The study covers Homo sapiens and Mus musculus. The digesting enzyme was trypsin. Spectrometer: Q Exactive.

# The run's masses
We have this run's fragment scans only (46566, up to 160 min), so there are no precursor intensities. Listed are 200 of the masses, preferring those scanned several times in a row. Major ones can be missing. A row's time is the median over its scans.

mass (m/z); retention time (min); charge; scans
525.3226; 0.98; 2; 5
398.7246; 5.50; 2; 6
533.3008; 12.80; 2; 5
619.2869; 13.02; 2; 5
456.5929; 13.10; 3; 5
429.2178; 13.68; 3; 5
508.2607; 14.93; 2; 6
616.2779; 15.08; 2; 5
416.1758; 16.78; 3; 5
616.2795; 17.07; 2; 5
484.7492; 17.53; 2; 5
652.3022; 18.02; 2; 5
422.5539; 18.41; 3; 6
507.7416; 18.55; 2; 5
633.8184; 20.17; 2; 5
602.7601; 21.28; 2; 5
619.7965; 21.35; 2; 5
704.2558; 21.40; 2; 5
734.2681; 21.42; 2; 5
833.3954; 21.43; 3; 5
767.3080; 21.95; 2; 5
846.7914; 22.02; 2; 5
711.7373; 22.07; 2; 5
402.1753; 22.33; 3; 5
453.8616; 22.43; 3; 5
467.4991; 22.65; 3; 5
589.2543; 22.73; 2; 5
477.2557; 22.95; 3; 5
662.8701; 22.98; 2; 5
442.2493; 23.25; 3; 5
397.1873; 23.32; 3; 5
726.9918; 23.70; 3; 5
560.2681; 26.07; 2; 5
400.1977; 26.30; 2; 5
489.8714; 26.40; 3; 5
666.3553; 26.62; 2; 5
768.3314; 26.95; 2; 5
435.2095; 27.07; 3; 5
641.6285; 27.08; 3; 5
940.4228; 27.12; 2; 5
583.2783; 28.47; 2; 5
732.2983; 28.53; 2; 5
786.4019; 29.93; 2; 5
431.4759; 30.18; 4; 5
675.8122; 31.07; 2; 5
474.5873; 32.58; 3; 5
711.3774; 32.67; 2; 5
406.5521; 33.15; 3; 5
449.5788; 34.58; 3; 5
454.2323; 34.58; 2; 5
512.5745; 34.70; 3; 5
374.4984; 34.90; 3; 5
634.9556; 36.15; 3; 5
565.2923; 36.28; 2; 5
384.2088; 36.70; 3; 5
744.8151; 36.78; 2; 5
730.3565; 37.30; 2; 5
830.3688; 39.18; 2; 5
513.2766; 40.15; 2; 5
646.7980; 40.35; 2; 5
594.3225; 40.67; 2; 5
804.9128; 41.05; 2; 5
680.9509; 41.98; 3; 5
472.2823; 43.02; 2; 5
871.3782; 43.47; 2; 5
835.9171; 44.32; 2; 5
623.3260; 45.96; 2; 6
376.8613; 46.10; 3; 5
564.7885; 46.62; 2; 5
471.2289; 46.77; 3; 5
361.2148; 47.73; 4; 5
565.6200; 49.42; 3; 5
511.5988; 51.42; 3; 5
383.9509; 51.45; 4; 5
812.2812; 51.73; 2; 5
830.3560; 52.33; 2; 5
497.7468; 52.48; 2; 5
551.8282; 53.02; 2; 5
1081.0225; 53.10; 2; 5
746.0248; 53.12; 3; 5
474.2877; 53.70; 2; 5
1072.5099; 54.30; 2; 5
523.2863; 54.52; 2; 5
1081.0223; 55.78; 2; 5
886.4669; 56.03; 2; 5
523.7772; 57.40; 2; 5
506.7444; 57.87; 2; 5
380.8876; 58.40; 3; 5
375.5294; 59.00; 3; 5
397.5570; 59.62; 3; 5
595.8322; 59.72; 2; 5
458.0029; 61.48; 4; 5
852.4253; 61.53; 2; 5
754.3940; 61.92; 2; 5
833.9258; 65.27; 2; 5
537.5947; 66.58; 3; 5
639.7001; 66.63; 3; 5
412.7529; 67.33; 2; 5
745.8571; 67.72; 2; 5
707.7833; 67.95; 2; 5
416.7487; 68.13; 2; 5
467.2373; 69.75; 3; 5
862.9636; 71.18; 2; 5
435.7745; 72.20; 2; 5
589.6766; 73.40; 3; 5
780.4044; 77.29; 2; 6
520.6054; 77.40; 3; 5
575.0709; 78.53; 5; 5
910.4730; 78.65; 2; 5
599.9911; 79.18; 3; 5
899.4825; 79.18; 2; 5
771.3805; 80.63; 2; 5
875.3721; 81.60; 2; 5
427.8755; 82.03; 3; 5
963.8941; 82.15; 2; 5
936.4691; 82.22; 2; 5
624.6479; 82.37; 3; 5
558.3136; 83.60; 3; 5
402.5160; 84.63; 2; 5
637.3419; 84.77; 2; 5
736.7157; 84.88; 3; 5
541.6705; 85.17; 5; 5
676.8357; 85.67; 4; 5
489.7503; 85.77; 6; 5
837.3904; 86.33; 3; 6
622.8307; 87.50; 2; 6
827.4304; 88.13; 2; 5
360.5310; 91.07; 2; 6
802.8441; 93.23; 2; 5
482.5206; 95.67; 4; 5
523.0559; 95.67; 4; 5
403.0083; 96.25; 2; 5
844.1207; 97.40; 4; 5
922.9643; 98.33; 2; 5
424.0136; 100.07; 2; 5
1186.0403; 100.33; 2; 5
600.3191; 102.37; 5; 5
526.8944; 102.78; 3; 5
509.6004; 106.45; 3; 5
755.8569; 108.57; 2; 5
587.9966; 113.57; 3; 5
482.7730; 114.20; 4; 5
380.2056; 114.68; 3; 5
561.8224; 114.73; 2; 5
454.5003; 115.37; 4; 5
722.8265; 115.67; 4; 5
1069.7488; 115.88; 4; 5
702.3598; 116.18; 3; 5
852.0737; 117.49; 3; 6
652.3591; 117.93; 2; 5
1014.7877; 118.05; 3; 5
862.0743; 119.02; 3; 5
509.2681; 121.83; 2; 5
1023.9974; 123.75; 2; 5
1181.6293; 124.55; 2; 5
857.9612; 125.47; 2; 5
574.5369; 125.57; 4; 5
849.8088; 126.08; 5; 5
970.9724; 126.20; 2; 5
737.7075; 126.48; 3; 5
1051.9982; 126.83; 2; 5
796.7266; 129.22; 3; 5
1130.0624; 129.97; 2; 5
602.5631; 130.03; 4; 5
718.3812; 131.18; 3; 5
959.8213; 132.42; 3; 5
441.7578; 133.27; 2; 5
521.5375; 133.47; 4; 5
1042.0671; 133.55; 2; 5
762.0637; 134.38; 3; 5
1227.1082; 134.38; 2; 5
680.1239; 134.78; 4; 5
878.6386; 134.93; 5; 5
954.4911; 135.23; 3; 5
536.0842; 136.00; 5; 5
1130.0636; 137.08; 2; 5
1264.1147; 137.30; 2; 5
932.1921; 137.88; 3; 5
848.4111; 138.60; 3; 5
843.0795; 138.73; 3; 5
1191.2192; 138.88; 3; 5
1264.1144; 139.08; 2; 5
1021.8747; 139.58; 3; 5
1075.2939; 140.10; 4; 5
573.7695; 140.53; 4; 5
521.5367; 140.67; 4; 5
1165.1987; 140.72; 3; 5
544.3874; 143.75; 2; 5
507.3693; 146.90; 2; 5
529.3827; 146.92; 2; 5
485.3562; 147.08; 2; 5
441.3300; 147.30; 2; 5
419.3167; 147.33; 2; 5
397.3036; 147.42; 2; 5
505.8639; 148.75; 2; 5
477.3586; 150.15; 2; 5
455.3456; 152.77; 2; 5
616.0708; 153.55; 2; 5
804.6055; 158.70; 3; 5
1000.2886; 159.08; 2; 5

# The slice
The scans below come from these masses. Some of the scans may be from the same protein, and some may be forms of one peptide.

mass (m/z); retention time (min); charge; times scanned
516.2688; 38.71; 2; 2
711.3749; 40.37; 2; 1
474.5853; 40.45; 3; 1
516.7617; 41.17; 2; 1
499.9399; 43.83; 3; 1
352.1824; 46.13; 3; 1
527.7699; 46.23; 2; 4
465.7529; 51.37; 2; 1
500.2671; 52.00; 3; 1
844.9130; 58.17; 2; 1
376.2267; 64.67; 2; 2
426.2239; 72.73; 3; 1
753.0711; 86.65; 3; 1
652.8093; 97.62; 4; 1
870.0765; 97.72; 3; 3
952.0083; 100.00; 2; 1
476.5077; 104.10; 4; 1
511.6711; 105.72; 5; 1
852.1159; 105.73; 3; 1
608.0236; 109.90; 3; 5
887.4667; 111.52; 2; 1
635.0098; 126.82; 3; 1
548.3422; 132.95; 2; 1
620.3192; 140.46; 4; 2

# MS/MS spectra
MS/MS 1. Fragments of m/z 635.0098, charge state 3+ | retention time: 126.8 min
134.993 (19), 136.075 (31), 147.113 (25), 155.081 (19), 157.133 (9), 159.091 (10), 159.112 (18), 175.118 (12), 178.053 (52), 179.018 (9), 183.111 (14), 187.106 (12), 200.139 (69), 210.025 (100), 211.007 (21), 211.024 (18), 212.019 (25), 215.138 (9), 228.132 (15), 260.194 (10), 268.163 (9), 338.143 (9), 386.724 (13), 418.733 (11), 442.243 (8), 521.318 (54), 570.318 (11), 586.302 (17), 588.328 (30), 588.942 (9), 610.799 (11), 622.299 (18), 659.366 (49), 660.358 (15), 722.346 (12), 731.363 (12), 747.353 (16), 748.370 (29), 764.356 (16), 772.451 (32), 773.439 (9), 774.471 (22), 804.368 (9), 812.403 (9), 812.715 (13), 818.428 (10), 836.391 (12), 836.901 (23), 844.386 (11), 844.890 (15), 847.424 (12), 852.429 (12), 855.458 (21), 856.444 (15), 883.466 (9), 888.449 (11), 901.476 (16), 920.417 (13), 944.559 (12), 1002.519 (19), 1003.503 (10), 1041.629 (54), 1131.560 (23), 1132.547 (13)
Fragment annotation:
ion	m/z
y1	147.11
y5	588.33
y6	659.37
y7	772.45
y7 2+	386.72
y8	901.48
y11 2+	610.80
y13 2+	731.36
y15 2+	852.43
b2	200.14
b5	570.32
b8	855.46
b9	1002.52
b10	1131.56
y8-H2O	883.47
y8-H2O 2+	442.24
b2-NH3	183.11
Top hit: KALEQLN[Deamidated]GFELAGRPMK - good, 95%
Protein: RNA-binding protein 39 (RBM39, Q14498, Homo sapiens)

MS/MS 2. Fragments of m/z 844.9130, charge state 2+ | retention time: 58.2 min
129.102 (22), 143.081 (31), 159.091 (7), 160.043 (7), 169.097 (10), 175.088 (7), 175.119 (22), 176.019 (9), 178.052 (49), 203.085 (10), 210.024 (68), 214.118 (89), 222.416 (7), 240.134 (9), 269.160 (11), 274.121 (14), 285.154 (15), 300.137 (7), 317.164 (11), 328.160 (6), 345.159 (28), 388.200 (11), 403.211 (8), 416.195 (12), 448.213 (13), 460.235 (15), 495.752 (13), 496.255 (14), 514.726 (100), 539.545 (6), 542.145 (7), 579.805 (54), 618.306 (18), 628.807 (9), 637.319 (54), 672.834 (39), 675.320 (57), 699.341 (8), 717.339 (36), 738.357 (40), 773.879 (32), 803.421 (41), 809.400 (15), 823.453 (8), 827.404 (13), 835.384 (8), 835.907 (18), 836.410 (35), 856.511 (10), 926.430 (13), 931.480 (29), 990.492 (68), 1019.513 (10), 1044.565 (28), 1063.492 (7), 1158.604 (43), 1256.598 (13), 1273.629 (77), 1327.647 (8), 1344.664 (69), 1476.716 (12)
Fragment annotation:
ion	m/z
y1	175.12
y3	403.21
y4	460.24
y6	618.31
y7	675.32
y8	803.42
y9	931.48
y10	1044.57
y11	1158.60
y11 2+	579.81
y12	1273.63
y12 2+	637.32
y13	1344.66
y13 2+	672.83
y14 2+	738.36
y15 2+	773.88
y16 2+	809.40
b2	143.08
b3	214.12
b4	345.16
b5	416.20
y12-NH3	1256.60
y12-NH3 2+	628.81
y13-NH3	1327.65
a4	317.16
a5	388.20
precursor-H2O 2+	835.91
precursor-NH3 2+	836.41
AM-CO internal	175.09
AM internal	203.09
AAM internal	274.12
Top hit: AAAMAN[Deamidated]NLQKGSAGPMR - firm, 99%
Protein: RNA-binding protein 39 (RBM39, Q14498, Homo sapiens)

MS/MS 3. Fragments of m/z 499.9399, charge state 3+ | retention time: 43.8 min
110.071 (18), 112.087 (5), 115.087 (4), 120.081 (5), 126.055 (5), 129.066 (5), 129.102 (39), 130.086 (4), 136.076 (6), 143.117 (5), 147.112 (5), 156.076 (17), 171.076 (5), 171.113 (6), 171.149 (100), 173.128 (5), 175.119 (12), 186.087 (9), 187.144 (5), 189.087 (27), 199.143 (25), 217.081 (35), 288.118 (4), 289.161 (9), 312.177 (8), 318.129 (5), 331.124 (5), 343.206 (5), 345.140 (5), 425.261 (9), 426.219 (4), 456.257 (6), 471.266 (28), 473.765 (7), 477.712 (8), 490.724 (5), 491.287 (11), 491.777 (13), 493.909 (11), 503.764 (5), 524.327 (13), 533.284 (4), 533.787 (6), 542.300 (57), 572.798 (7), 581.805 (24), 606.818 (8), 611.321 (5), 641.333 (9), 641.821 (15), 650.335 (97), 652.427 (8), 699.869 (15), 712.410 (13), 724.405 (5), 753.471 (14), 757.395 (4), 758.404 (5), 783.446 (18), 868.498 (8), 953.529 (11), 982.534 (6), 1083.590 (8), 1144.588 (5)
Fragment annotation:
ion	m/z
y1	156.08
y2	312.18
y3	425.26
y4	524.33
y5	652.43
y6	753.47
y7	868.50
y8	982.53
y8 2+	491.78
y9	1083.59
y9 2+	542.30
y10 2+	606.82
y11 2+	650.34
y12 2+	699.87
b2	199.14
y9-NH3 2+	533.79
y11-H2O 2+	641.33
y11-NH3 2+	641.82
a2	171.15
SET internal	318.13
TND internal	331.12
imm(H)	110.07
imm(R-NH3)	112.09
Top hit: VVSETNDTKVLRH - firm, 99%
Protein: Keratin, type I cytoskeletal 18 (KRT18, P05783, Homo sapiens) (or a close relative)
Further peaks fit a co-eluting peptide: SEAGLAGAPAR, charge 2, m/z 500.26; its peaks: y1 175.12, b2 217.08, b3 288.12, y3 343.21, b4 345.14, y5 471.27, y8 712.41, y9 783.45

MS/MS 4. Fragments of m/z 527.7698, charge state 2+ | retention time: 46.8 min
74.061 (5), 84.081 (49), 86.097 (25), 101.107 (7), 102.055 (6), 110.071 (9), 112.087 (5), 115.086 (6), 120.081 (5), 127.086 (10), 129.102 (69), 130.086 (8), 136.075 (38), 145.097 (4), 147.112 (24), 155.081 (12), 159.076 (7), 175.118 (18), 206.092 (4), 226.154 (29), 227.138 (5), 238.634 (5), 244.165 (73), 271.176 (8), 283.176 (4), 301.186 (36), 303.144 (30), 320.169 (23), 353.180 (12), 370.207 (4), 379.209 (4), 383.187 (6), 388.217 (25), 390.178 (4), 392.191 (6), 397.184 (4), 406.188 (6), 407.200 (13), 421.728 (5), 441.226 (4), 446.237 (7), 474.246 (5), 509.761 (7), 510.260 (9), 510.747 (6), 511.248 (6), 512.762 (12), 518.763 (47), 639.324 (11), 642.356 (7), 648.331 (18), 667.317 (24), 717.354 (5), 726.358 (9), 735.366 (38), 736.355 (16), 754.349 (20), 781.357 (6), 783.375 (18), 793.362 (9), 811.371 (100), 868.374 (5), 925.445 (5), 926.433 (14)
Fragment annotation:
ion	m/z
y1	147.11
y2	244.17
y3	301.19
y4	388.22
y6	648.33
y7	735.37
y8 2+	446.24
b2	320.17
b3	407.20
b5	667.32
b6	754.35
b7	811.37
b7 2+	406.19
y1-H2O	129.10
y1-NH3	130.09
y2-H2O	226.15
y2-NH3	227.14
y3-H2O	283.18
y4-H2O	370.21
y7-H2O	717.35
b2-NH3	303.14
b3-NH3	390.18
b7-H2O	793.36
b7-H2O 2+	397.18
a3	379.21
a5	639.32
a6	726.36
a7	783.38
precursor-H2O 2+	518.76
GP-CO internal	127.09
GP internal	155.08
imm(K-NH3)	84.08
imm(K)	101.11
imm(R-NH3)	112.09
imm(Y)	136.08
Top hit: YRSPYSGPK - firm, 99%
Protein: RNA-binding protein 39 (RBM39, Q14498, Homo sapiens)

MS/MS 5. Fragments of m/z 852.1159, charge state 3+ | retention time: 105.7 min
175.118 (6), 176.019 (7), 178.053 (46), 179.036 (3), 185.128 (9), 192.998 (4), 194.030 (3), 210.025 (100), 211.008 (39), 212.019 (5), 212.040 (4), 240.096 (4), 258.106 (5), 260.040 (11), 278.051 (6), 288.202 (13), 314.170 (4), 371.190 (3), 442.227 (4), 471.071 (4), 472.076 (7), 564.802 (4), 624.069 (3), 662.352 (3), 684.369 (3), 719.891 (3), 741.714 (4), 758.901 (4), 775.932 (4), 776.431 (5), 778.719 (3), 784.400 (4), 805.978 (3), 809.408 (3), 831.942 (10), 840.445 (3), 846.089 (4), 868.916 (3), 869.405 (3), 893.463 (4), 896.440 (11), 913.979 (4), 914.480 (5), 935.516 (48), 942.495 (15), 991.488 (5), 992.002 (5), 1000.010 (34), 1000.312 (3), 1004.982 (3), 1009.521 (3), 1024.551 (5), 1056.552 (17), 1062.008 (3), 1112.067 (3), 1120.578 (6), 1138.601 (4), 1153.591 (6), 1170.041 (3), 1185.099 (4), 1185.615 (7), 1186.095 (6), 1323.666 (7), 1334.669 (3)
Fragment annotation:
ion	m/z
y1	175.12
y9	1056.55
y14 2+	775.93
y15 2+	840.45
y16 2+	913.98
y17 2+	942.50
y18 2+	1000.01
y20 2+	1120.58
y21 2+	1185.10
b2	185.13
b3	314.17
b4	442.23
y15-NH3 2+	831.94
y18-NH3 2+	991.49
y20-NH3 2+	1112.07
precursor-NH3 3+	846.09
LEQ internal	371.19
y14 2+ iso1	776.43
y16 2+ iso1	914.48
Top hit: ALEQLN[Deamidated]GFELAGRPMKVGHVTER with an M+1 precursor - good, 90%
Protein: RNA-binding protein 39 (RBM39, Q14498, Homo sapiens)

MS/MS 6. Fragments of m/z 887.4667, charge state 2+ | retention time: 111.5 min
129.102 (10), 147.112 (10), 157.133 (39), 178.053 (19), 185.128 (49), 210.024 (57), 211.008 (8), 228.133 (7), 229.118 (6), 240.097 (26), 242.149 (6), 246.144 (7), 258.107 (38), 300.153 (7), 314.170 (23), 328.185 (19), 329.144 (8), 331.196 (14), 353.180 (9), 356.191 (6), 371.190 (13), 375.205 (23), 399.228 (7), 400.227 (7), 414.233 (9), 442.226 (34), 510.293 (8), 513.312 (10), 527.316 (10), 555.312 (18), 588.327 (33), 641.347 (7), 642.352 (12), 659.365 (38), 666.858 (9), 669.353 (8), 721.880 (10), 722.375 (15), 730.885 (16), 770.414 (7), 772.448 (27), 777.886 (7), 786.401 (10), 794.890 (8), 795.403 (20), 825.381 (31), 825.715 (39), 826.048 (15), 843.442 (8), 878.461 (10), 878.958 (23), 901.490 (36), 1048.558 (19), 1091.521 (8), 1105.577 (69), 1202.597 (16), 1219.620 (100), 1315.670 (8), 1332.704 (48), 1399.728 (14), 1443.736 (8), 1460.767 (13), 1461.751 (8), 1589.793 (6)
Against scan 1, the neutral mass is about 129.09 Da lighter. Shared peaks include that scan's y1, y5, y6, y7 and y8.
Fragment annotation:
ion	m/z
y1	147.11
y3	375.21
y5	588.33
y6	659.37
y7	772.45
y8	901.49
y9	1048.56
y10	1105.58
y11	1219.62
y12	1332.70
y12 2+	666.86
y13	1460.77
y13 2+	730.89
y14	1589.79
y14 2+	795.40
b2	185.13
b3	314.17
b4	442.23
b5	555.31
b6	669.35
b13	1399.73
y1-H2O	129.10
y11-NH3	1202.60
y12-NH3	1315.67
y13-NH3	1443.74
y13-H2O 2+	721.88
y13-NH3 2+	722.38
y14-H2O 2+	786.40
y15-NH3 2+	843.44
a2	157.13
a4	414.23
a5	527.32
precursor-H2O 2+	878.46
precursor-NH3 2+	878.96
LN internal	228.13
EQ-H2O internal	240.10
QL internal	242.15
EQ internal	258.11
LEQ-H2O internal	353.18
QLN internal	356.19
LEQ internal	371.19
Top hit: ALEQLNGFELAGRPMK - firm, 99%
Protein: RNA-binding protein 39 (RBM39, Q14498, Homo sapiens)

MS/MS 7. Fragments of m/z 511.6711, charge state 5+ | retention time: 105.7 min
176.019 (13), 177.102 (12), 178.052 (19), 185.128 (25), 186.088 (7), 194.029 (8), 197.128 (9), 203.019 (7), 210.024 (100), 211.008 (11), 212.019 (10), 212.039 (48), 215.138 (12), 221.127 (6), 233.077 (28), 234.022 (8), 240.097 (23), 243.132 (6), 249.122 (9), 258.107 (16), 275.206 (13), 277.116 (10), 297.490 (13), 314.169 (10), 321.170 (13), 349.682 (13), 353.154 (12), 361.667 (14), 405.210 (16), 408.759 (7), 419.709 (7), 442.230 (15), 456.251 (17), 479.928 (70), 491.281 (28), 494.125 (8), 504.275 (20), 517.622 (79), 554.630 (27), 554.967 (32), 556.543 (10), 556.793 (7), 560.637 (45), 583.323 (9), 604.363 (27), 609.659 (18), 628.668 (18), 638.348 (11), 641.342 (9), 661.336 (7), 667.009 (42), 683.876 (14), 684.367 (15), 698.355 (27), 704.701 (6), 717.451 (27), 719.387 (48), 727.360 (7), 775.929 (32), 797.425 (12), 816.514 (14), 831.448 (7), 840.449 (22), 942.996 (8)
Fragment annotation:
ion	m/z
y3	405.21
y4	504.28
y5	641.34
y5 2+	321.17
y6	698.36
y6 2+	349.68
y7	797.43
y12 2+	683.88
y12 3+	456.25
y13 2+	719.39
y13 3+	479.93
y14 2+	775.93
y14 3+	517.62
y15 2+	840.45
y15 3+	560.64
y16 3+	609.66
y17 3+	628.67
y18 3+	667.01
y19 3+	704.70
b2	185.13
b3	314.17
b4	442.23
b7	727.36
y15-H2O 2+	831.45
LE-CO internal	215.14
EQ-H2O internal	240.10
LE internal	243.13
FE-CO internal	249.12
EQ internal	258.11
FE internal	277.12
Top hit: ALEQLN[Deamidated]GFELAGRPMKVGHVTER with an M+1 precursor - good, 90%
Protein: RNA-binding protein 39 (RBM39, Q14498, Homo sapiens)

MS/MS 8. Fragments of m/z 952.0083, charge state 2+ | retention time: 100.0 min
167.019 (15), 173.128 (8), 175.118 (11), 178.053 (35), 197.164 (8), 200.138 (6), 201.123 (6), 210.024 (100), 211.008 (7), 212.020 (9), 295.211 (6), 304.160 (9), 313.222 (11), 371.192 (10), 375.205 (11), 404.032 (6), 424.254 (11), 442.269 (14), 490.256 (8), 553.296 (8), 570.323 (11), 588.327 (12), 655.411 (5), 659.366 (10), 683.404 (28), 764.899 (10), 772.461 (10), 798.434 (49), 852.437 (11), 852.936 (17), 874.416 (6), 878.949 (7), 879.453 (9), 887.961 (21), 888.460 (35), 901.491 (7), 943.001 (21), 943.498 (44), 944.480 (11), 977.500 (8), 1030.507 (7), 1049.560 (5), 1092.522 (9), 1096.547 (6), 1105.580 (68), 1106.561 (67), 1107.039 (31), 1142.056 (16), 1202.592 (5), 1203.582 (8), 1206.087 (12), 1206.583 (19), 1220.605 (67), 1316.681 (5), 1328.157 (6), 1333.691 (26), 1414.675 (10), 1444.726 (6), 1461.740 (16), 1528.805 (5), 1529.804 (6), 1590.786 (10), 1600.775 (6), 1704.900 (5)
Same neutral mass as scan 1, at another charge, but 27 min earlier. The peaks in common include scan 1's b2, b5, y5, y6, y8 and y15 2+.
Fragment annotation:
ion	m/z
y3	375.21
y5	588.33
y6	659.37
y8	901.49
y10	1105.58
y10 2+	553.30
y11	1220.61
y12	1333.69
y13	1461.74
y14	1590.79
y15 2+	852.44
y16 2+	887.96
b2	200.14
b3	313.22
b4	442.27
b5	570.32
b6	683.40
b7	798.43
b14	1528.81
b14 2+	764.90
b16 2+	878.95
y11-H2O	1202.59
y11-NH3	1203.58
y13-NH3	1444.73
y16-NH3 2+	879.45
b3-H2O	295.21
b4-H2O	424.25
a6	655.41
precursor-H2O 2+	943.00
precursor-NH3 2+	943.50
LEQ internal	371.19
y15 2+ iso1	852.94
y16 2+ iso1	888.46
b14 iso1	1529.80
Top hit: KALEQLN[Deamidated]GFELAGRPMK - firm, 99%
Protein: RNA-binding protein 39 (RBM39, Q14498, Homo sapiens)

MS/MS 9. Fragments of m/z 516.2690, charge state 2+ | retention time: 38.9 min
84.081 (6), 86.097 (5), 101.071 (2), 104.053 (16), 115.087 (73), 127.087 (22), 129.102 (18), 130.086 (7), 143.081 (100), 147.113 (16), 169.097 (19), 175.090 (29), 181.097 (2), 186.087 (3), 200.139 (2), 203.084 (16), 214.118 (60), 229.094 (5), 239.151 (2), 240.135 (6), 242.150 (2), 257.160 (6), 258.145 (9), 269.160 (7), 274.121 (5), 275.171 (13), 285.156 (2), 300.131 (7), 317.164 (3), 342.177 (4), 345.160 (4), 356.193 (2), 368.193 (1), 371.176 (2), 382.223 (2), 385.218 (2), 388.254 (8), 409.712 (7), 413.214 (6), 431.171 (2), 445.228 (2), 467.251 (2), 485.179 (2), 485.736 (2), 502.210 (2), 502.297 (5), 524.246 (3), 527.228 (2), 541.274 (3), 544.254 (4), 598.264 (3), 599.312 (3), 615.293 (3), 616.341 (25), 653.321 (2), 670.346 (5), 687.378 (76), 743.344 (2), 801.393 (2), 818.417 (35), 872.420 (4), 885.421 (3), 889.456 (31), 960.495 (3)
Compared with scan 2, the neutral mass is about 657.29 Da lighter. Recurring here: scan 2's b2, b3 and b4. Shifted by that mass, divided by the ion's charge: that scan's y12 to 616.34 (y5 here), y13 to 687.38 (y6 here), y14 2+ to 409.71 (y7 2+ here), y15 2+ to 445.23 (y8 2+ here).
Fragment annotation:
ion	m/z
y1	147.11
y2	275.17
y3	388.25
y4	502.30
y5	616.34
y6	687.38
y7	818.42
y7 2+	409.71
y8	889.46
y8 2+	445.23
y9	960.50
b2	143.08
b3	214.12
b4	345.16
b9	885.42
y1-H2O	129.10
y1-NH3	130.09
y2-H2O	257.16
y2-NH3	258.15
y5-NH3	599.31
y6-NH3	670.35
y7-NH3	801.39
a2	115.09
a4	317.16
AM-CO internal	175.09
AN internal	186.09
AM internal	203.08
NN internal	229.09
LQ internal	242.15
AAM internal	274.12
ANN internal	300.13
NNL internal	342.18
NLQ internal	356.19
ANNL internal	413.21
MANN internal	431.17
imm(K-NH3)	84.08
imm(L/I)	86.10
imm(Q)	101.07
imm(M)	104.05
Top hit: AAAMANNLQK - firm, 99%
Protein: RNA-binding protein 39 (RBM39, Q14498, Homo sapiens)

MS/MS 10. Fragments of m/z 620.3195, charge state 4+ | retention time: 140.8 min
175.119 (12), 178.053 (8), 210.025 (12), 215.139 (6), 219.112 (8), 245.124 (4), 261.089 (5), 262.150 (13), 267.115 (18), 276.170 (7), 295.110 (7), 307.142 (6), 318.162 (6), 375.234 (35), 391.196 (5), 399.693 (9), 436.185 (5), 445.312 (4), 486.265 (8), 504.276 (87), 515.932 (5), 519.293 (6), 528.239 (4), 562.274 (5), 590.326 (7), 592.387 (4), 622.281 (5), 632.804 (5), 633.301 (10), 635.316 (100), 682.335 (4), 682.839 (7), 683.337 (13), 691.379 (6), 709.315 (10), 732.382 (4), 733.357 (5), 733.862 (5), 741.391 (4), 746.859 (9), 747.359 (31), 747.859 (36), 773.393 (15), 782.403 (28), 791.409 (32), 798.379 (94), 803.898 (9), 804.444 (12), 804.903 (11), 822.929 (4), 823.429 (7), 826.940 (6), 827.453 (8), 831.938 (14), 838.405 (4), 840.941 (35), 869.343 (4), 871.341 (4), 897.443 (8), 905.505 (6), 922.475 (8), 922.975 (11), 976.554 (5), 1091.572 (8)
Fragment annotation:
ion	m/z
y15 2+	791.41
b6	683.34
b7	782.40
b8	897.44
b10-H2O	1091.57
Top hit: VLQNNNVDLVNIGSTDIVDGNHK - tentative, 60%
Protein: Dystrophin (DMD, P11532, Homo sapiens), if the peptide is right

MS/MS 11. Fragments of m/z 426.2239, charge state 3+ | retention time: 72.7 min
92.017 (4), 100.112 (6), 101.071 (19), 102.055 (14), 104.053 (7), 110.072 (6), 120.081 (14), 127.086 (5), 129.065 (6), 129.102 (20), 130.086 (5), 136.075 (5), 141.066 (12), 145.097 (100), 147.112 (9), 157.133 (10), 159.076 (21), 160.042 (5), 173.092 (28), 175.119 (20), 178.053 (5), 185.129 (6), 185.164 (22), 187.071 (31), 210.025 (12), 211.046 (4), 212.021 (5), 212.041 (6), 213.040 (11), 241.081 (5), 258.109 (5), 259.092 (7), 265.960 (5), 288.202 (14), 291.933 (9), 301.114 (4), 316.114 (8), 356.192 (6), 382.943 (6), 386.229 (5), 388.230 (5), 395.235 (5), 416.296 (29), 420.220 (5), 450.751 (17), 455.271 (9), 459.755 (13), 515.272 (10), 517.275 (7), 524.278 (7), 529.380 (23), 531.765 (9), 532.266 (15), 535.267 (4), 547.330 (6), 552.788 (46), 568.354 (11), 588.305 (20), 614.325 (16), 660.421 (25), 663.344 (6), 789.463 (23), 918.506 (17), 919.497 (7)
Fragment annotation:
ion	m/z
y1	175.12
y2	288.20
y3	416.30
y4	529.38
y5	660.42
y6	789.46
y6 2+	395.24
y7	918.51
y7 2+	459.76
y8 2+	524.28
y9 2+	552.79
y10 2+	588.31
b2	173.09
y6-H2O 2+	386.23
y7-H2O 2+	450.75
y8-H2O 2+	515.27
a2	145.10
precursor-H2O 3+	420.22
AG-CO internal	101.07
AG internal	129.07
GE-CO internal	159.08
GE internal	187.07
EE-H2O internal	241.08
AGE internal	258.11
EE internal	259.09
GEE internal	316.11
imm(E)	102.06
imm(M)	104.05
Top hit: TAGEEEMIKIR - firm, 99%
Protein: Protein FRG1 (FRG1, Q14331, Homo sapiens)
Further peaks fit a co-eluting peptide: ANIRLPPEVNR, charge 3, m/z 426.91; its peaks: y3 388.23, b4 455.27, y4 517.28, b5 568.35, y5 614.33

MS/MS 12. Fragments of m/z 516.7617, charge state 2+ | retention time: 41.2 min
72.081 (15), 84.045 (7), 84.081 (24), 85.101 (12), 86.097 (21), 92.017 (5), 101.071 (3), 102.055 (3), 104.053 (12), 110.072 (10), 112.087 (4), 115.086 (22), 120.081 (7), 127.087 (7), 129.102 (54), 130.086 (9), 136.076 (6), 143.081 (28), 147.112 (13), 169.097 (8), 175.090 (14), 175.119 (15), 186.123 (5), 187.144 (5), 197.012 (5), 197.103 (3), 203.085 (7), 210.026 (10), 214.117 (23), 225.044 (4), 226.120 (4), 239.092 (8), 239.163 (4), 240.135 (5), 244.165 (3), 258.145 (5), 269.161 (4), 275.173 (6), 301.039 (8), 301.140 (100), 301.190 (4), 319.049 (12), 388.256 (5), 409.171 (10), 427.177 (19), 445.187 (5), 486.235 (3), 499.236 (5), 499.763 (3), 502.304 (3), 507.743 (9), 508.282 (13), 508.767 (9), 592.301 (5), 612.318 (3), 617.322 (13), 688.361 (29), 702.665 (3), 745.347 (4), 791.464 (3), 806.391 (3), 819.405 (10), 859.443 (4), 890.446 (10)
Relative to scan 9, the neutral mass is about 0.99 Da heavier. The peaks in common include that scan's b2, b3, y1, y2, y3 and y4. Moved by the same mass: that scan's y5 to 617.32, y6 to 688.36, y7 to 819.41, y8 to 890.45.
Fragment annotation:
ion	m/z
y1	147.11
y2	275.17
y3	388.26
y4	502.30
y5	617.32
y6	688.36
y7	819.41
y8	890.45
b2	143.08
b3	214.12
y1-H2O	129.10
y1-NH3	130.09
y2-NH3	258.15
a2	115.09
a3	186.12
imm(Q-NH3)	84.05
imm(K-NH3)	84.08
imm(L/I)	86.10
imm(Q)	101.07
imm(M)	104.05
Top hit: AAAMAN[Deamidated]NLQK - fair, 75%; else AAAMANN[Deamidated]LQK - speculative, 25%
The peaks do not settle the modification site.
Protein: RNA-binding protein 39 (RBM39, Q14498, Homo sapiens)

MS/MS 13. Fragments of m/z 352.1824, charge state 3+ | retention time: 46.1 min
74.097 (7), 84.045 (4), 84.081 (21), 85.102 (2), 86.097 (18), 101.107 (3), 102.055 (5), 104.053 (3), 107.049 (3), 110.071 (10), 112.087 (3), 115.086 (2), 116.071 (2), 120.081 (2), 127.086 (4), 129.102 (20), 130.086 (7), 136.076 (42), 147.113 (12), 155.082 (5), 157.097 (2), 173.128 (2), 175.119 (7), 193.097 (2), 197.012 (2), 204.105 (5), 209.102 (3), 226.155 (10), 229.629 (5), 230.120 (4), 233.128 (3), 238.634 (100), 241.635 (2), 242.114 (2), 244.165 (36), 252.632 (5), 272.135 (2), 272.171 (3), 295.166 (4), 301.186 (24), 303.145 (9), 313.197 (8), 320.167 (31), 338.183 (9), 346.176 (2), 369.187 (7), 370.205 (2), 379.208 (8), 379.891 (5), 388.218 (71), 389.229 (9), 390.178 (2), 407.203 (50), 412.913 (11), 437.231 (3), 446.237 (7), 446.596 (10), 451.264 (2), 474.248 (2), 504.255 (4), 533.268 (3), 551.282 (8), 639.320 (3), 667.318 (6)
Same neutral mass as scan 4, at another charge. Recurring here: that scan's b2, b3, b5, y1, y2, y3, y4 and y8 2+.
Fragment annotation:
ion	m/z
y1	147.11
y2	244.17
y3	301.19
y4	388.22
y5	551.28
y8 2+	446.24
b2	320.17
b3	407.20
b3 2+	204.11
b4	504.26
b4 2+	252.63
b5	667.32
y1-H2O	129.10
y1-NH3	130.09
y2-H2O	226.16
y4-H2O	370.21
y5-H2O	533.27
y8-H2O 2+	437.23
b2-NH3	303.15
b3-NH3	390.18
a3	379.21
a5	639.32
precursor-H2O 3+	346.18
GP-CO internal	127.09
GP internal	155.08
SGP internal	242.11
imm(K-NH3)	84.08
imm(K)	101.11
imm(R-NH3)	112.09
imm(Y)	136.08
Top hit: YRSPYSGPK - firm, 99%
Protein: RNA-binding protein 39 (RBM39, Q14498, Homo sapiens)

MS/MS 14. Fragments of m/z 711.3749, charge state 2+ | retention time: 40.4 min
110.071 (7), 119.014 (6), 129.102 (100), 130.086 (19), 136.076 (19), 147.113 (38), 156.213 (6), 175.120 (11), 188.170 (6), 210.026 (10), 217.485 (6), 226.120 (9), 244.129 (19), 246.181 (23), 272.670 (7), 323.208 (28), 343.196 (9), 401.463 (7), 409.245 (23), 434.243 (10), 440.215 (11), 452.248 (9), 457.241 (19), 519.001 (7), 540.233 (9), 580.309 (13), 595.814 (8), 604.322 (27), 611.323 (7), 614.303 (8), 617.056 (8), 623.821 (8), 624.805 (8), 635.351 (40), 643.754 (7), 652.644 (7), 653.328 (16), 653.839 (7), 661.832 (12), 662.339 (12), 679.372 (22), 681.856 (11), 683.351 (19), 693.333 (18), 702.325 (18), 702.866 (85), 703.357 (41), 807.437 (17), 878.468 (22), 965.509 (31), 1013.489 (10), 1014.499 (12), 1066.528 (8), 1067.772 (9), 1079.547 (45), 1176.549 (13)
Fragment annotation:
ion	m/z
y1	147.11
y2	246.18
y3	409.25
y6	679.37
y7	807.44
y8	878.47
y9	965.51
y10	1079.55
y11 2+	604.32
y12 2+	661.83
b3	343.20
b4	457.24
b10	1013.49
b11	1176.55
y1-H2O	129.10
y1-NH3	130.09
y6-NH3	662.34
y11-NH3 2+	595.81
y12-NH3 2+	653.33
b4-NH3	440.22
precursor-NH3 2+	702.87
DK internal	244.13
imm(Y)	136.08
b10 iso1	1014.50
Top hit: VDKNSAQGNVYVK - firm, 99%
Protein: RNA-binding protein 39 (RBM39, Q14498, Homo sapiens)

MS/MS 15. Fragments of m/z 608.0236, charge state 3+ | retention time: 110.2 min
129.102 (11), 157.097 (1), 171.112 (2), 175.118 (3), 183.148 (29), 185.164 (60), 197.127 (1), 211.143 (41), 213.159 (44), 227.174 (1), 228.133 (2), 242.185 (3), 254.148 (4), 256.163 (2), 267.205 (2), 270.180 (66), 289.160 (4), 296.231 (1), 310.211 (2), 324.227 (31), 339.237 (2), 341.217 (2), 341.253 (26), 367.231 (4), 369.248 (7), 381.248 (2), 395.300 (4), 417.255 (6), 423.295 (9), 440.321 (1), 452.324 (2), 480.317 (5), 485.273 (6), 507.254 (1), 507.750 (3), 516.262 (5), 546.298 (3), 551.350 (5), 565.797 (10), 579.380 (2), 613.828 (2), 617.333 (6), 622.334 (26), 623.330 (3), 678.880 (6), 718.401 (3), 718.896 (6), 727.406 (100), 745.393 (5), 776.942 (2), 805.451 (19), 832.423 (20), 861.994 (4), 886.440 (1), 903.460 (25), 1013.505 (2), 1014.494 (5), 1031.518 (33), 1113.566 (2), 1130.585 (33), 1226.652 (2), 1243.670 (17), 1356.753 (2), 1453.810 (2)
Fragment annotation:
ion	m/z
y1	175.12
y2	289.16
y3	417.26
y4	546.30
y5	617.33
y6	745.39
y7	832.42
y8	903.46
y9	1031.52
y9 2+	516.26
y10	1130.59
y10 2+	565.80
y11	1243.67
y11 2+	622.33
y12	1356.75
y12 2+	678.88
y13	1453.81
y13 2+	727.41
y14 2+	776.94
y15 2+	805.45
y16 2+	861.99
b2	213.16
b3	270.18
b4	369.25
b6	579.38
y8-NH3	886.44
y9-H2O	1013.51
y9-NH3	1014.49
y9-H2O 2+	507.25
y9-NH3 2+	507.75
y10-NH3	1113.57
y11-NH3	1226.65
y11-NH3 2+	613.83
y13-H2O 2+	718.40
y13-NH3 2+	718.90
a2	185.16
a3	242.19
a4	341.25
GV-CO internal	129.10
GV internal	157.10
LG internal	171.11
PI-CO internal	183.15
VP internal	197.13
PI internal	211.14
II internal	227.17
VQ internal	228.13
GVP internal	254.15
VPI internal	310.21
PII internal	324.23
IVQ internal	341.22
LGVP internal	367.23
VPII internal	423.30
PIIVQ internal	551.35
Top hit: VLGVPIIVQASQAEKNR - firm, 99%
Protein: RNA-binding protein 39 (RBM39, Q14498, Homo sapiens)

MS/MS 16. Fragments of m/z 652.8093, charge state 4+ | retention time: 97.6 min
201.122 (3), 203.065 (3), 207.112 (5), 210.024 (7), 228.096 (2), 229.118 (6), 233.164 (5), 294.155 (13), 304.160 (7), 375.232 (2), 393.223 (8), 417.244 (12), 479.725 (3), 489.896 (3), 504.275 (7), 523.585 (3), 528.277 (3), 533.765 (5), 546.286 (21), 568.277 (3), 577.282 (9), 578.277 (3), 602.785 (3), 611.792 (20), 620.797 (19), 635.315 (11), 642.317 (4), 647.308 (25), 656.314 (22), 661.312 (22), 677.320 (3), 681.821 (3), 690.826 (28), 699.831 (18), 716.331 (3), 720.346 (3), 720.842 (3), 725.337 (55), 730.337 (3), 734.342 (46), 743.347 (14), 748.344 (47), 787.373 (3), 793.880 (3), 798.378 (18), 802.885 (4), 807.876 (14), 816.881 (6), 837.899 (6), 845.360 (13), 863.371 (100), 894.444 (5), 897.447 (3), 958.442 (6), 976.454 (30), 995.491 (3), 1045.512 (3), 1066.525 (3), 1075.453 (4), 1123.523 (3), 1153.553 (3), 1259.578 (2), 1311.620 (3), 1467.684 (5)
Fragment annotation:
ion	m/z
y2	304.16
y3	417.24
y4	546.29
y5	661.31
y6	748.34
y7	863.37
y8	976.45
y9	1123.52
b3	294.16
b4	393.22
b9	995.49
b10	1066.53
b10 2+	533.77
b11	1153.55
b11 2+	577.28
b12 2+	620.80
b13	1311.62
b13 2+	656.31
b14 2+	699.83
b15 2+	743.35
b16 2+	816.88
y4-H2O	528.28
y6-H2O	730.34
y7-H2O	845.36
y8-H2O	958.44
y8-H2O 2+	479.73
b11-H2O 2+	568.28
b12-H2O 2+	611.79
b13-H2O 2+	647.31
b14-H2O 2+	690.83
b15-H2O	1467.68
b15-H2O 2+	734.34
b16-H2O 2+	807.88
VT internal	201.12
DS internal	203.07
LD internal	229.12
Top hit: VGHVTERTDASSASSFLDSDELER - firm, 99%
Protein: RNA-binding protein 39 (RBM39, Q14498, Homo sapiens)

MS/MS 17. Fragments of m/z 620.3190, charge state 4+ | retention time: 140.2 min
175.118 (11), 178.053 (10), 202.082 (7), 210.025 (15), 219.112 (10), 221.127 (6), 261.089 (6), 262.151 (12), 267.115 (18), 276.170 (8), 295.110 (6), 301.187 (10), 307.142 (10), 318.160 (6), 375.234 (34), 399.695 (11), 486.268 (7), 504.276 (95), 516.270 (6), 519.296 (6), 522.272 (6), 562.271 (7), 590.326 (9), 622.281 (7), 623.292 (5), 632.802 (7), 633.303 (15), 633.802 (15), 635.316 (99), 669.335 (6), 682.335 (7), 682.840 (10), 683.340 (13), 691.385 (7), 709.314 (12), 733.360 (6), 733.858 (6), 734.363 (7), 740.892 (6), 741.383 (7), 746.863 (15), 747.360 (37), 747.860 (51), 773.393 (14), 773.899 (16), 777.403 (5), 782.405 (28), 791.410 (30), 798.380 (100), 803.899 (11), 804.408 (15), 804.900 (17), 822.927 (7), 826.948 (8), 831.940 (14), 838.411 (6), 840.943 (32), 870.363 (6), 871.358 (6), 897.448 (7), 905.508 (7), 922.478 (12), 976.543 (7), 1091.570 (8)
Fragment annotation:
ion	m/z
y6	669.34
y15 2+	791.41
b6	683.34
b7	782.41
b8	897.45
b10-H2O	1091.57
Top hit: VLQNNNVDLVNIGSTDIVDGNHK - tentative, 60%
Protein: Dystrophin (DMD, P11532, Homo sapiens), if the peptide is right

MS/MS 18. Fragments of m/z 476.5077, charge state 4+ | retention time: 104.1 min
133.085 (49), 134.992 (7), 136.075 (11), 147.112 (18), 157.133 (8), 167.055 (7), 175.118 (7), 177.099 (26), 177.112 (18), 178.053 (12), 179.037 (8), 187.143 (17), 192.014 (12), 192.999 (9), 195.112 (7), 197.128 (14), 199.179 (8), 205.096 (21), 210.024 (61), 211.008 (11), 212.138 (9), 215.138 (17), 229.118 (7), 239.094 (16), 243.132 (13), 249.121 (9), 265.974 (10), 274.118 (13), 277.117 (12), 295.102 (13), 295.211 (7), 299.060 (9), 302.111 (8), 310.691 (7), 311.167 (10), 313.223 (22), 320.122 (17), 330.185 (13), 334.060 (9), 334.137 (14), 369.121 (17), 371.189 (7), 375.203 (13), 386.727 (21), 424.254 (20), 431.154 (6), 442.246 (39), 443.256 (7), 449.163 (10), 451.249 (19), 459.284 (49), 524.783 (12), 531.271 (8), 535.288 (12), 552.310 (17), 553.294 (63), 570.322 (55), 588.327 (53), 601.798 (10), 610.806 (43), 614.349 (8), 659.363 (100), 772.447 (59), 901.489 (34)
The same neutral mass as scan 8, in a different charge state, but 4 min later. Recurring here: that scan's b3, b5, y3, y5, y6, y8 and y10 2+.
Fragment annotation:
ion	m/z
y1	147.11
y3	375.20
y5	588.33
y6	659.36
y6 2+	330.19
y7	772.45
y7 2+	386.73
y8	901.49
y8 2+	451.25
y9 2+	524.78
y10 2+	553.29
y11 2+	610.81
b3	313.22
b5	570.32
y8-H2O 2+	442.25
y11-H2O 2+	601.80
b3-H2O	295.21
b4-H2O	424.25
b5-H2O	552.31
GF internal	205.10
LE-CO internal	215.14
LN[Deamidated] internal	229.12
LE internal	243.13
FE-CO internal	249.12
FE internal	277.12
N[Deamidated]GF internal	320.12
GFE internal	334.14
LEQ internal	371.19
N[Deamidated]GFE internal	449.16
Top hit: KALEQLN[Deamidated]GFELAGRPMK - firm, 99%
Protein: RNA-binding protein 39 (RBM39, Q14498, Homo sapiens)

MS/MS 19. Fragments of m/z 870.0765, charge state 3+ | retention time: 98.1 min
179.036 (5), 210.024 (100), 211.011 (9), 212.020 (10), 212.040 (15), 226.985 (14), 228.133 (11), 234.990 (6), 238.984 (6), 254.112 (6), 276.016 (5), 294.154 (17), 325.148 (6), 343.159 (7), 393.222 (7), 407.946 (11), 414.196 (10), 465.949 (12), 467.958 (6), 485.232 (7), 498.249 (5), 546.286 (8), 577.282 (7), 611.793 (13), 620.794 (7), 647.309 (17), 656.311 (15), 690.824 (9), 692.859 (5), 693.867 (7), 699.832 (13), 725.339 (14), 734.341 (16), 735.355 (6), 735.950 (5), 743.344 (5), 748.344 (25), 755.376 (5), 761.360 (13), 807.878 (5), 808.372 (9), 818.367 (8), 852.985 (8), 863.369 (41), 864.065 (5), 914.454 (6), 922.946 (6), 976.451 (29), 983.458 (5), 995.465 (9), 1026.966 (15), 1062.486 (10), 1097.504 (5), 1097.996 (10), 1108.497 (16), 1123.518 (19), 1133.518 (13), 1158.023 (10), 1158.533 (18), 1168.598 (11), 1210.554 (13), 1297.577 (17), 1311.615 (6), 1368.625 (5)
The same neutral mass as scan 16, at another charge and at about the same time. Shared peaks include that scan's b13 2+, b14 2+, b15 2+, y4, y6, y7, y8 and y9.
Fragment annotation:
ion	m/z
y4	546.29
y6	748.34
y7	863.37
y8	976.45
y9	1123.52
y10	1210.55
y11	1297.58
y12	1368.63
y20 2+	1108.50
y21 2+	1158.02
b3	294.15
b4	393.22
b9 2+	498.25
b11 2+	577.28
b12 2+	620.79
b13	1311.62
b13 2+	656.31
b14 2+	699.83
b15 2+	743.34
b12-H2O 2+	611.79
b13-H2O 2+	647.31
b14-H2O 2+	690.82
b15-H2O 2+	734.34
b16-H2O 2+	807.88
b16-NH3 2+	808.37
precursor-H2O 3+	864.07
y21 2+ iso1	1158.53
Top hit: VGHVTERTDASSASSFLDSDELER - firm, 99%
Protein: RNA-binding protein 39 (RBM39, Q14498, Homo sapiens)

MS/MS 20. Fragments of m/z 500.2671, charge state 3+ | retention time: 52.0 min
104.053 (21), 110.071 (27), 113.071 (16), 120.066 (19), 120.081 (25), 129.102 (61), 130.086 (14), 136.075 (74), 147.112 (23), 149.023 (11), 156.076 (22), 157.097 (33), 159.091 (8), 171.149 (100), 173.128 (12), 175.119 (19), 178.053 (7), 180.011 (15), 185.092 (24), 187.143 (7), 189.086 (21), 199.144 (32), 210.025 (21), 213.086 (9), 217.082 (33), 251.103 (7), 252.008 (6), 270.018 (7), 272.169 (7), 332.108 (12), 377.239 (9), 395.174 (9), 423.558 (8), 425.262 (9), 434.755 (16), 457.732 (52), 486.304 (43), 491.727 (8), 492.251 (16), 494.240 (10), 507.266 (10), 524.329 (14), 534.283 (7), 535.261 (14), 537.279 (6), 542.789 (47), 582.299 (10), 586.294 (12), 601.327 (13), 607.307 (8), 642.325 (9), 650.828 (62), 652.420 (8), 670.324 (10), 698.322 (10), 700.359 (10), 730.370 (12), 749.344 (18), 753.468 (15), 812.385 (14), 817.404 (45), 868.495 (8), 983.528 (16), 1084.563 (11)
Compared with scan 3, the neutral mass is about 0.98 Da heavier. The peaks in common include scan 3's b2, y1, y3, y4, y5, y6 and y7. Moved by the same mass, divided by the ion's charge: scan 3's y8 to 983.53, y9 to 1084.56, y9 2+ to 542.79, y10 2+ to 607.31, y11 2+ to 650.83.
Fragment annotation:
ion	m/z
y1	156.08
y3	425.26
y4	524.33
y5	652.42
y6	753.47
y6 2+	377.24
y7	868.50
y7 2+	434.76
y8	983.53
y9	1084.56
y9 2+	542.79
y10 2+	607.31
y11 2+	650.83
y12 2+	700.36
b2	199.14
y9-NH3 2+	534.28
a2	171.15
TN[Deamidated]D internal	332.11
imm(H)	110.07
Top hit: VVSETN[Deamidated]DTKVLRH - firm, 99%
Protein: Keratin, type I cytoskeletal 18 (KRT18, P05783, Homo sapiens) (or a close relative)

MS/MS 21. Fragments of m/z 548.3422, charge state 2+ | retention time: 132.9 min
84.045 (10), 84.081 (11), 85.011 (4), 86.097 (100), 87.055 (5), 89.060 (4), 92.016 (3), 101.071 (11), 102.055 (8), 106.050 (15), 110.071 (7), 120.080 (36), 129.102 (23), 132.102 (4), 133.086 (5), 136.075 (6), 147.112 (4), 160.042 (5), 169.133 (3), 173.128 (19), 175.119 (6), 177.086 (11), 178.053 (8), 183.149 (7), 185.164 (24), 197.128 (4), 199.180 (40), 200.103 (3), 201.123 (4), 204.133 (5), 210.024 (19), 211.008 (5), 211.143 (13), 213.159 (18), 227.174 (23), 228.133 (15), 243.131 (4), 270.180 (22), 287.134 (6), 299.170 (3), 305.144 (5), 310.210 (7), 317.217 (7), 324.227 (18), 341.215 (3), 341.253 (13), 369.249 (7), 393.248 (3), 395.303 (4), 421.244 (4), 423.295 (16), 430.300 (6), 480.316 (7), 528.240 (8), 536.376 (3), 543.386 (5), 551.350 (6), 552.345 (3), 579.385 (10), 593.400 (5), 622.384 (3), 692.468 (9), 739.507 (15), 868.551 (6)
Relative to scan 15, the neutral mass is about 726.38 Da lighter. Shared peaks include that scan's b2, b3, b4 and b6. Moved by the same mass: that scan's y8 to 177.09 (y2 here), y9 to 305.14 (y3 here).
Fragment annotation:
ion	m/z
y1	106.05
y2	177.09
y3	305.14
b2	213.16
b3	270.18
b4	369.25
b6	579.39
b7	692.47
y3-H2O	287.13
a2	185.16
a4	341.25
VQA internal	299.17
VPI internal	310.21
PII internal	324.23
IVQ internal	341.22
VPII internal	423.30
PIIVQ internal	551.35
imm(Q-NH3)	84.05
imm(L/I)	86.10
imm(Q)	101.07
Top hit: VLGVPIIVQAS - firm, 99%
Protein: RNA-binding protein 39 (RBM39, Q14498, Homo sapiens)

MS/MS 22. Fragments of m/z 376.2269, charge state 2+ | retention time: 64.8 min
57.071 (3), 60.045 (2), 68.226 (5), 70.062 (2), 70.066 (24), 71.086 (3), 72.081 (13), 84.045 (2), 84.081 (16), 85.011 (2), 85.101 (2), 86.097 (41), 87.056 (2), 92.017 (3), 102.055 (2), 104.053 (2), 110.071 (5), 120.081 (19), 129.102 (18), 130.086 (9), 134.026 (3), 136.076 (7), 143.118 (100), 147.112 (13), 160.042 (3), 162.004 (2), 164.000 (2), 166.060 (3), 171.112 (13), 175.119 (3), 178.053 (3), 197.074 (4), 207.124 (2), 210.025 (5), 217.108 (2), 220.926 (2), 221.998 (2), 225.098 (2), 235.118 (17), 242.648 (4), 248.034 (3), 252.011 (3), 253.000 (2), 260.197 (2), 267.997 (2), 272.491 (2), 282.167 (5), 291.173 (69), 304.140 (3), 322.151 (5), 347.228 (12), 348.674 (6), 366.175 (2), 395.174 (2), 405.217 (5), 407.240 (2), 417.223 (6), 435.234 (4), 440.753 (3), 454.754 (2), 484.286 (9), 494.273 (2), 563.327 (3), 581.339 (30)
Fragment annotation:
ion	m/z
y1	147.11
y2	260.20
y3	347.23
y4	484.29
y4 2+	242.65
y5	581.34
y5 2+	291.17
b2	171.11
y1-H2O	129.10
y1-NH3	130.09
y5-H2O	563.33
y5-H2O 2+	282.17
a2	143.12
PH-CO internal	207.12
HS internal	225.10
PH internal	235.12
PHS-H2O internal	304.14
PHS internal	322.15
LPHS internal	435.23
imm(S)	60.05
imm(P)	70.07
imm(K-NH3)	84.08
imm(L/I)	86.10
imm(H)	110.07
Top hit: GLPHSIK - good, 95%
Protein: RNA-binding protein 39 (RBM39, Q14498, Homo sapiens)

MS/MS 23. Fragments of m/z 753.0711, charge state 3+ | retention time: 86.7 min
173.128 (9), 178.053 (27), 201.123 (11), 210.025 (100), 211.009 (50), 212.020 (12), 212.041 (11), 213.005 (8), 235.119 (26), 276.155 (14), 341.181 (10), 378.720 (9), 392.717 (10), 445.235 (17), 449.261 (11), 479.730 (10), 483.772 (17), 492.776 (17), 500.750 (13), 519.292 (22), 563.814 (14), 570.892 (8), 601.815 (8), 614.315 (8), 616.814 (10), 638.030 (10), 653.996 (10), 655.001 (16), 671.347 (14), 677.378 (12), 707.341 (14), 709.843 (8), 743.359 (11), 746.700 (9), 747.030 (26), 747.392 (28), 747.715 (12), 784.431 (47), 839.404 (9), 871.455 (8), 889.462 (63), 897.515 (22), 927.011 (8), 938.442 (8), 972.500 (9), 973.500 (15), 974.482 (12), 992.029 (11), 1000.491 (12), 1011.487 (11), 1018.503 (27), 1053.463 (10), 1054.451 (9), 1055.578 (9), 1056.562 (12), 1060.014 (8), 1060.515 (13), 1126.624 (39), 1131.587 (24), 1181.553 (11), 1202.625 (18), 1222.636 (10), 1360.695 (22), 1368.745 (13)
Fragment annotation: none made
Top hit: no confident match

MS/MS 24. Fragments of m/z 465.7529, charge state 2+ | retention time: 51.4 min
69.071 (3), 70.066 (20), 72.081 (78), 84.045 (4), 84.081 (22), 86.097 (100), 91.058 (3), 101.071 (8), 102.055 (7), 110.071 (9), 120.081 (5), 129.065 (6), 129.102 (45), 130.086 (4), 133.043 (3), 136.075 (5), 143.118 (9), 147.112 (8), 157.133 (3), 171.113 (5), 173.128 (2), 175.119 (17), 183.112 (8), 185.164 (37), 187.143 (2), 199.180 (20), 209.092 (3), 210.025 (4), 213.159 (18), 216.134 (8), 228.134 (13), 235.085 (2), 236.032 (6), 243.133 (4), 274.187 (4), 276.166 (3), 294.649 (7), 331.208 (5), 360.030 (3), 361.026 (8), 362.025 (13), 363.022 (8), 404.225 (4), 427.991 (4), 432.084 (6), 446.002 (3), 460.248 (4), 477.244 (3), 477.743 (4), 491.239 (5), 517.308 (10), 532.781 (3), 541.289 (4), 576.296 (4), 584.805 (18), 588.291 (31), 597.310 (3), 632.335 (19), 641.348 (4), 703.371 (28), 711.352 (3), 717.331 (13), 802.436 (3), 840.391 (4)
Fragment annotation:
ion	m/z
y1	175.12
y2	276.17
y3	404.23
y4	517.31
y5	632.34
y6	703.37
y7	802.44
b2	129.07
b3	228.13
a2	101.07
AV-CO internal	143.12
AV internal	171.11
imm(V)	72.08
imm(Q-NH3)	84.05
imm(L/I)	86.10
Top hit: GAVADLQTR - firm, 99%
Protein: a variant or close relative of RNA-binding protein 39 (RBM39, Q14498, Homo sapiens)

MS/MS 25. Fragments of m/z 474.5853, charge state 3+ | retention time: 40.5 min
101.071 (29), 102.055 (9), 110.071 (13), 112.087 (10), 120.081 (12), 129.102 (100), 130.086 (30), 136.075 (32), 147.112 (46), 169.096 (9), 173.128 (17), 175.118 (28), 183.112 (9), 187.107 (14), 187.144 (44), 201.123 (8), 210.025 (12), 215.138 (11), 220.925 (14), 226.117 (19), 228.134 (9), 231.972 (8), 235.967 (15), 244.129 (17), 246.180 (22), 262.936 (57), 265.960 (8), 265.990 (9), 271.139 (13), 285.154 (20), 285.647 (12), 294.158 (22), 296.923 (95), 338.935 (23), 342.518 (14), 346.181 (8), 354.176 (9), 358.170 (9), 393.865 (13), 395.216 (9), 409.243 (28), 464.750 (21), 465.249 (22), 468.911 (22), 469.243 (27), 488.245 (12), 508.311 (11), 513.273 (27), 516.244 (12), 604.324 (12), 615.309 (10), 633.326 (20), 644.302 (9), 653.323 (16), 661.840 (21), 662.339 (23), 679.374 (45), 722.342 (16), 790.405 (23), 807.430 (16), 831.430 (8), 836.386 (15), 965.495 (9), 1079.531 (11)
Same neutral mass as scan 14, at another charge and at about the same time. The peaks in common include that scan's y2, y3, y6, y7, y9, y10, y11 2+ and y12 2+.
Fragment annotation:
ion	m/z
y1	147.11
y2	246.18
y3	409.24
y4	508.31
y6	679.37
y7	807.43
y9	965.50
y10	1079.53
y11 2+	604.32
y12 2+	661.84
b6	615.31
y1-H2O	129.10
y1-NH3	130.09
y6-NH3	662.34
y7-NH3	790.41
y12-NH3 2+	653.32
a2	187.11
precursor-NH3 3+	468.91
GNV internal	271.14
DKN internal	358.17
imm(Q)	101.07
imm(Y)	136.08
precursor-NH3 3+ iso1	469.24
Top hit: VDKNSAQGNVYVK - firm, 99%
Protein: RNA-binding protein 39 (RBM39, Q14498, Homo sapiens)

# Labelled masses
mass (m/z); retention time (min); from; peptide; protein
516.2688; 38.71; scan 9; AAAMANNLQK; RBM39
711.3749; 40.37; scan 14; VDKNSAQGNVYVK; RBM39
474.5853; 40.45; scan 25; VDKNSAQGNVYVK; RBM39
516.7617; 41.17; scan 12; AAAMAN[Deamidated]NLQK (site uncertain); RBM39
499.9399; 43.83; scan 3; VVSETNDTKVLRH; KRT18 (or a close relative)
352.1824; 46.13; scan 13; YRSPYSGPK; RBM39
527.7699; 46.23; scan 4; YRSPYSGPK; RBM39
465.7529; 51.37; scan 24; GAVADLQTR; a variant or close relative of RBM39
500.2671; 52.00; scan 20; VVSETN[Deamidated]DTKVLRH; KRT18 (or a close relative)
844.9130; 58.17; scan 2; AAAMAN[Deamidated]NLQKGSAGPMR; RBM39
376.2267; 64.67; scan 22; GLPHSIK; RBM39
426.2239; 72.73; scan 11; TAGEEEMIKIR; FRG1
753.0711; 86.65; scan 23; unknown; -
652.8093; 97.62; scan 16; VGHVTERTDASSASSFLDSDELER; RBM39
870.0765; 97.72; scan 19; VGHVTERTDASSASSFLDSDELER; RBM39
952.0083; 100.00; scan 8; KALEQLN[Deamidated]GFELAGRPMK; RBM39
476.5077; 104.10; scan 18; KALEQLN[Deamidated]GFELAGRPMK; RBM39
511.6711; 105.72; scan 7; ALEQLN[Deamidated]GFELAGRPMKVGHVTER with an M+1 precursor; RBM39
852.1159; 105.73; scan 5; ALEQLN[Deamidated]GFELAGRPMKVGHVTER with an M+1 precursor; RBM39
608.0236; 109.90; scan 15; VLGVPIIVQASQAEKNR; RBM39
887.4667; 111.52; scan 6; ALEQLNGFELAGRPMK; RBM39
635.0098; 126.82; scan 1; KALEQLN[Deamidated]GFELAGRPMK; RBM39
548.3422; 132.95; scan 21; VLGVPIIVQAS; RBM39
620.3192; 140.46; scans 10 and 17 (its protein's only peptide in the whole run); VLQNNNVDLVNIGSTDIVDGNHK (uncertain); DMD, if the peptide is right (rests on one peptide)

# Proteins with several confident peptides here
- Scans 1, 2, 4, 5, 6, 7, 8, 9, 12, 13, 14, 15, 16, 18, 19, 21, 22, 24 and 25: 12 peptides of RNA-binding protein 39 (RBM39, Q14498, Homo sapiens) or of its close relatives.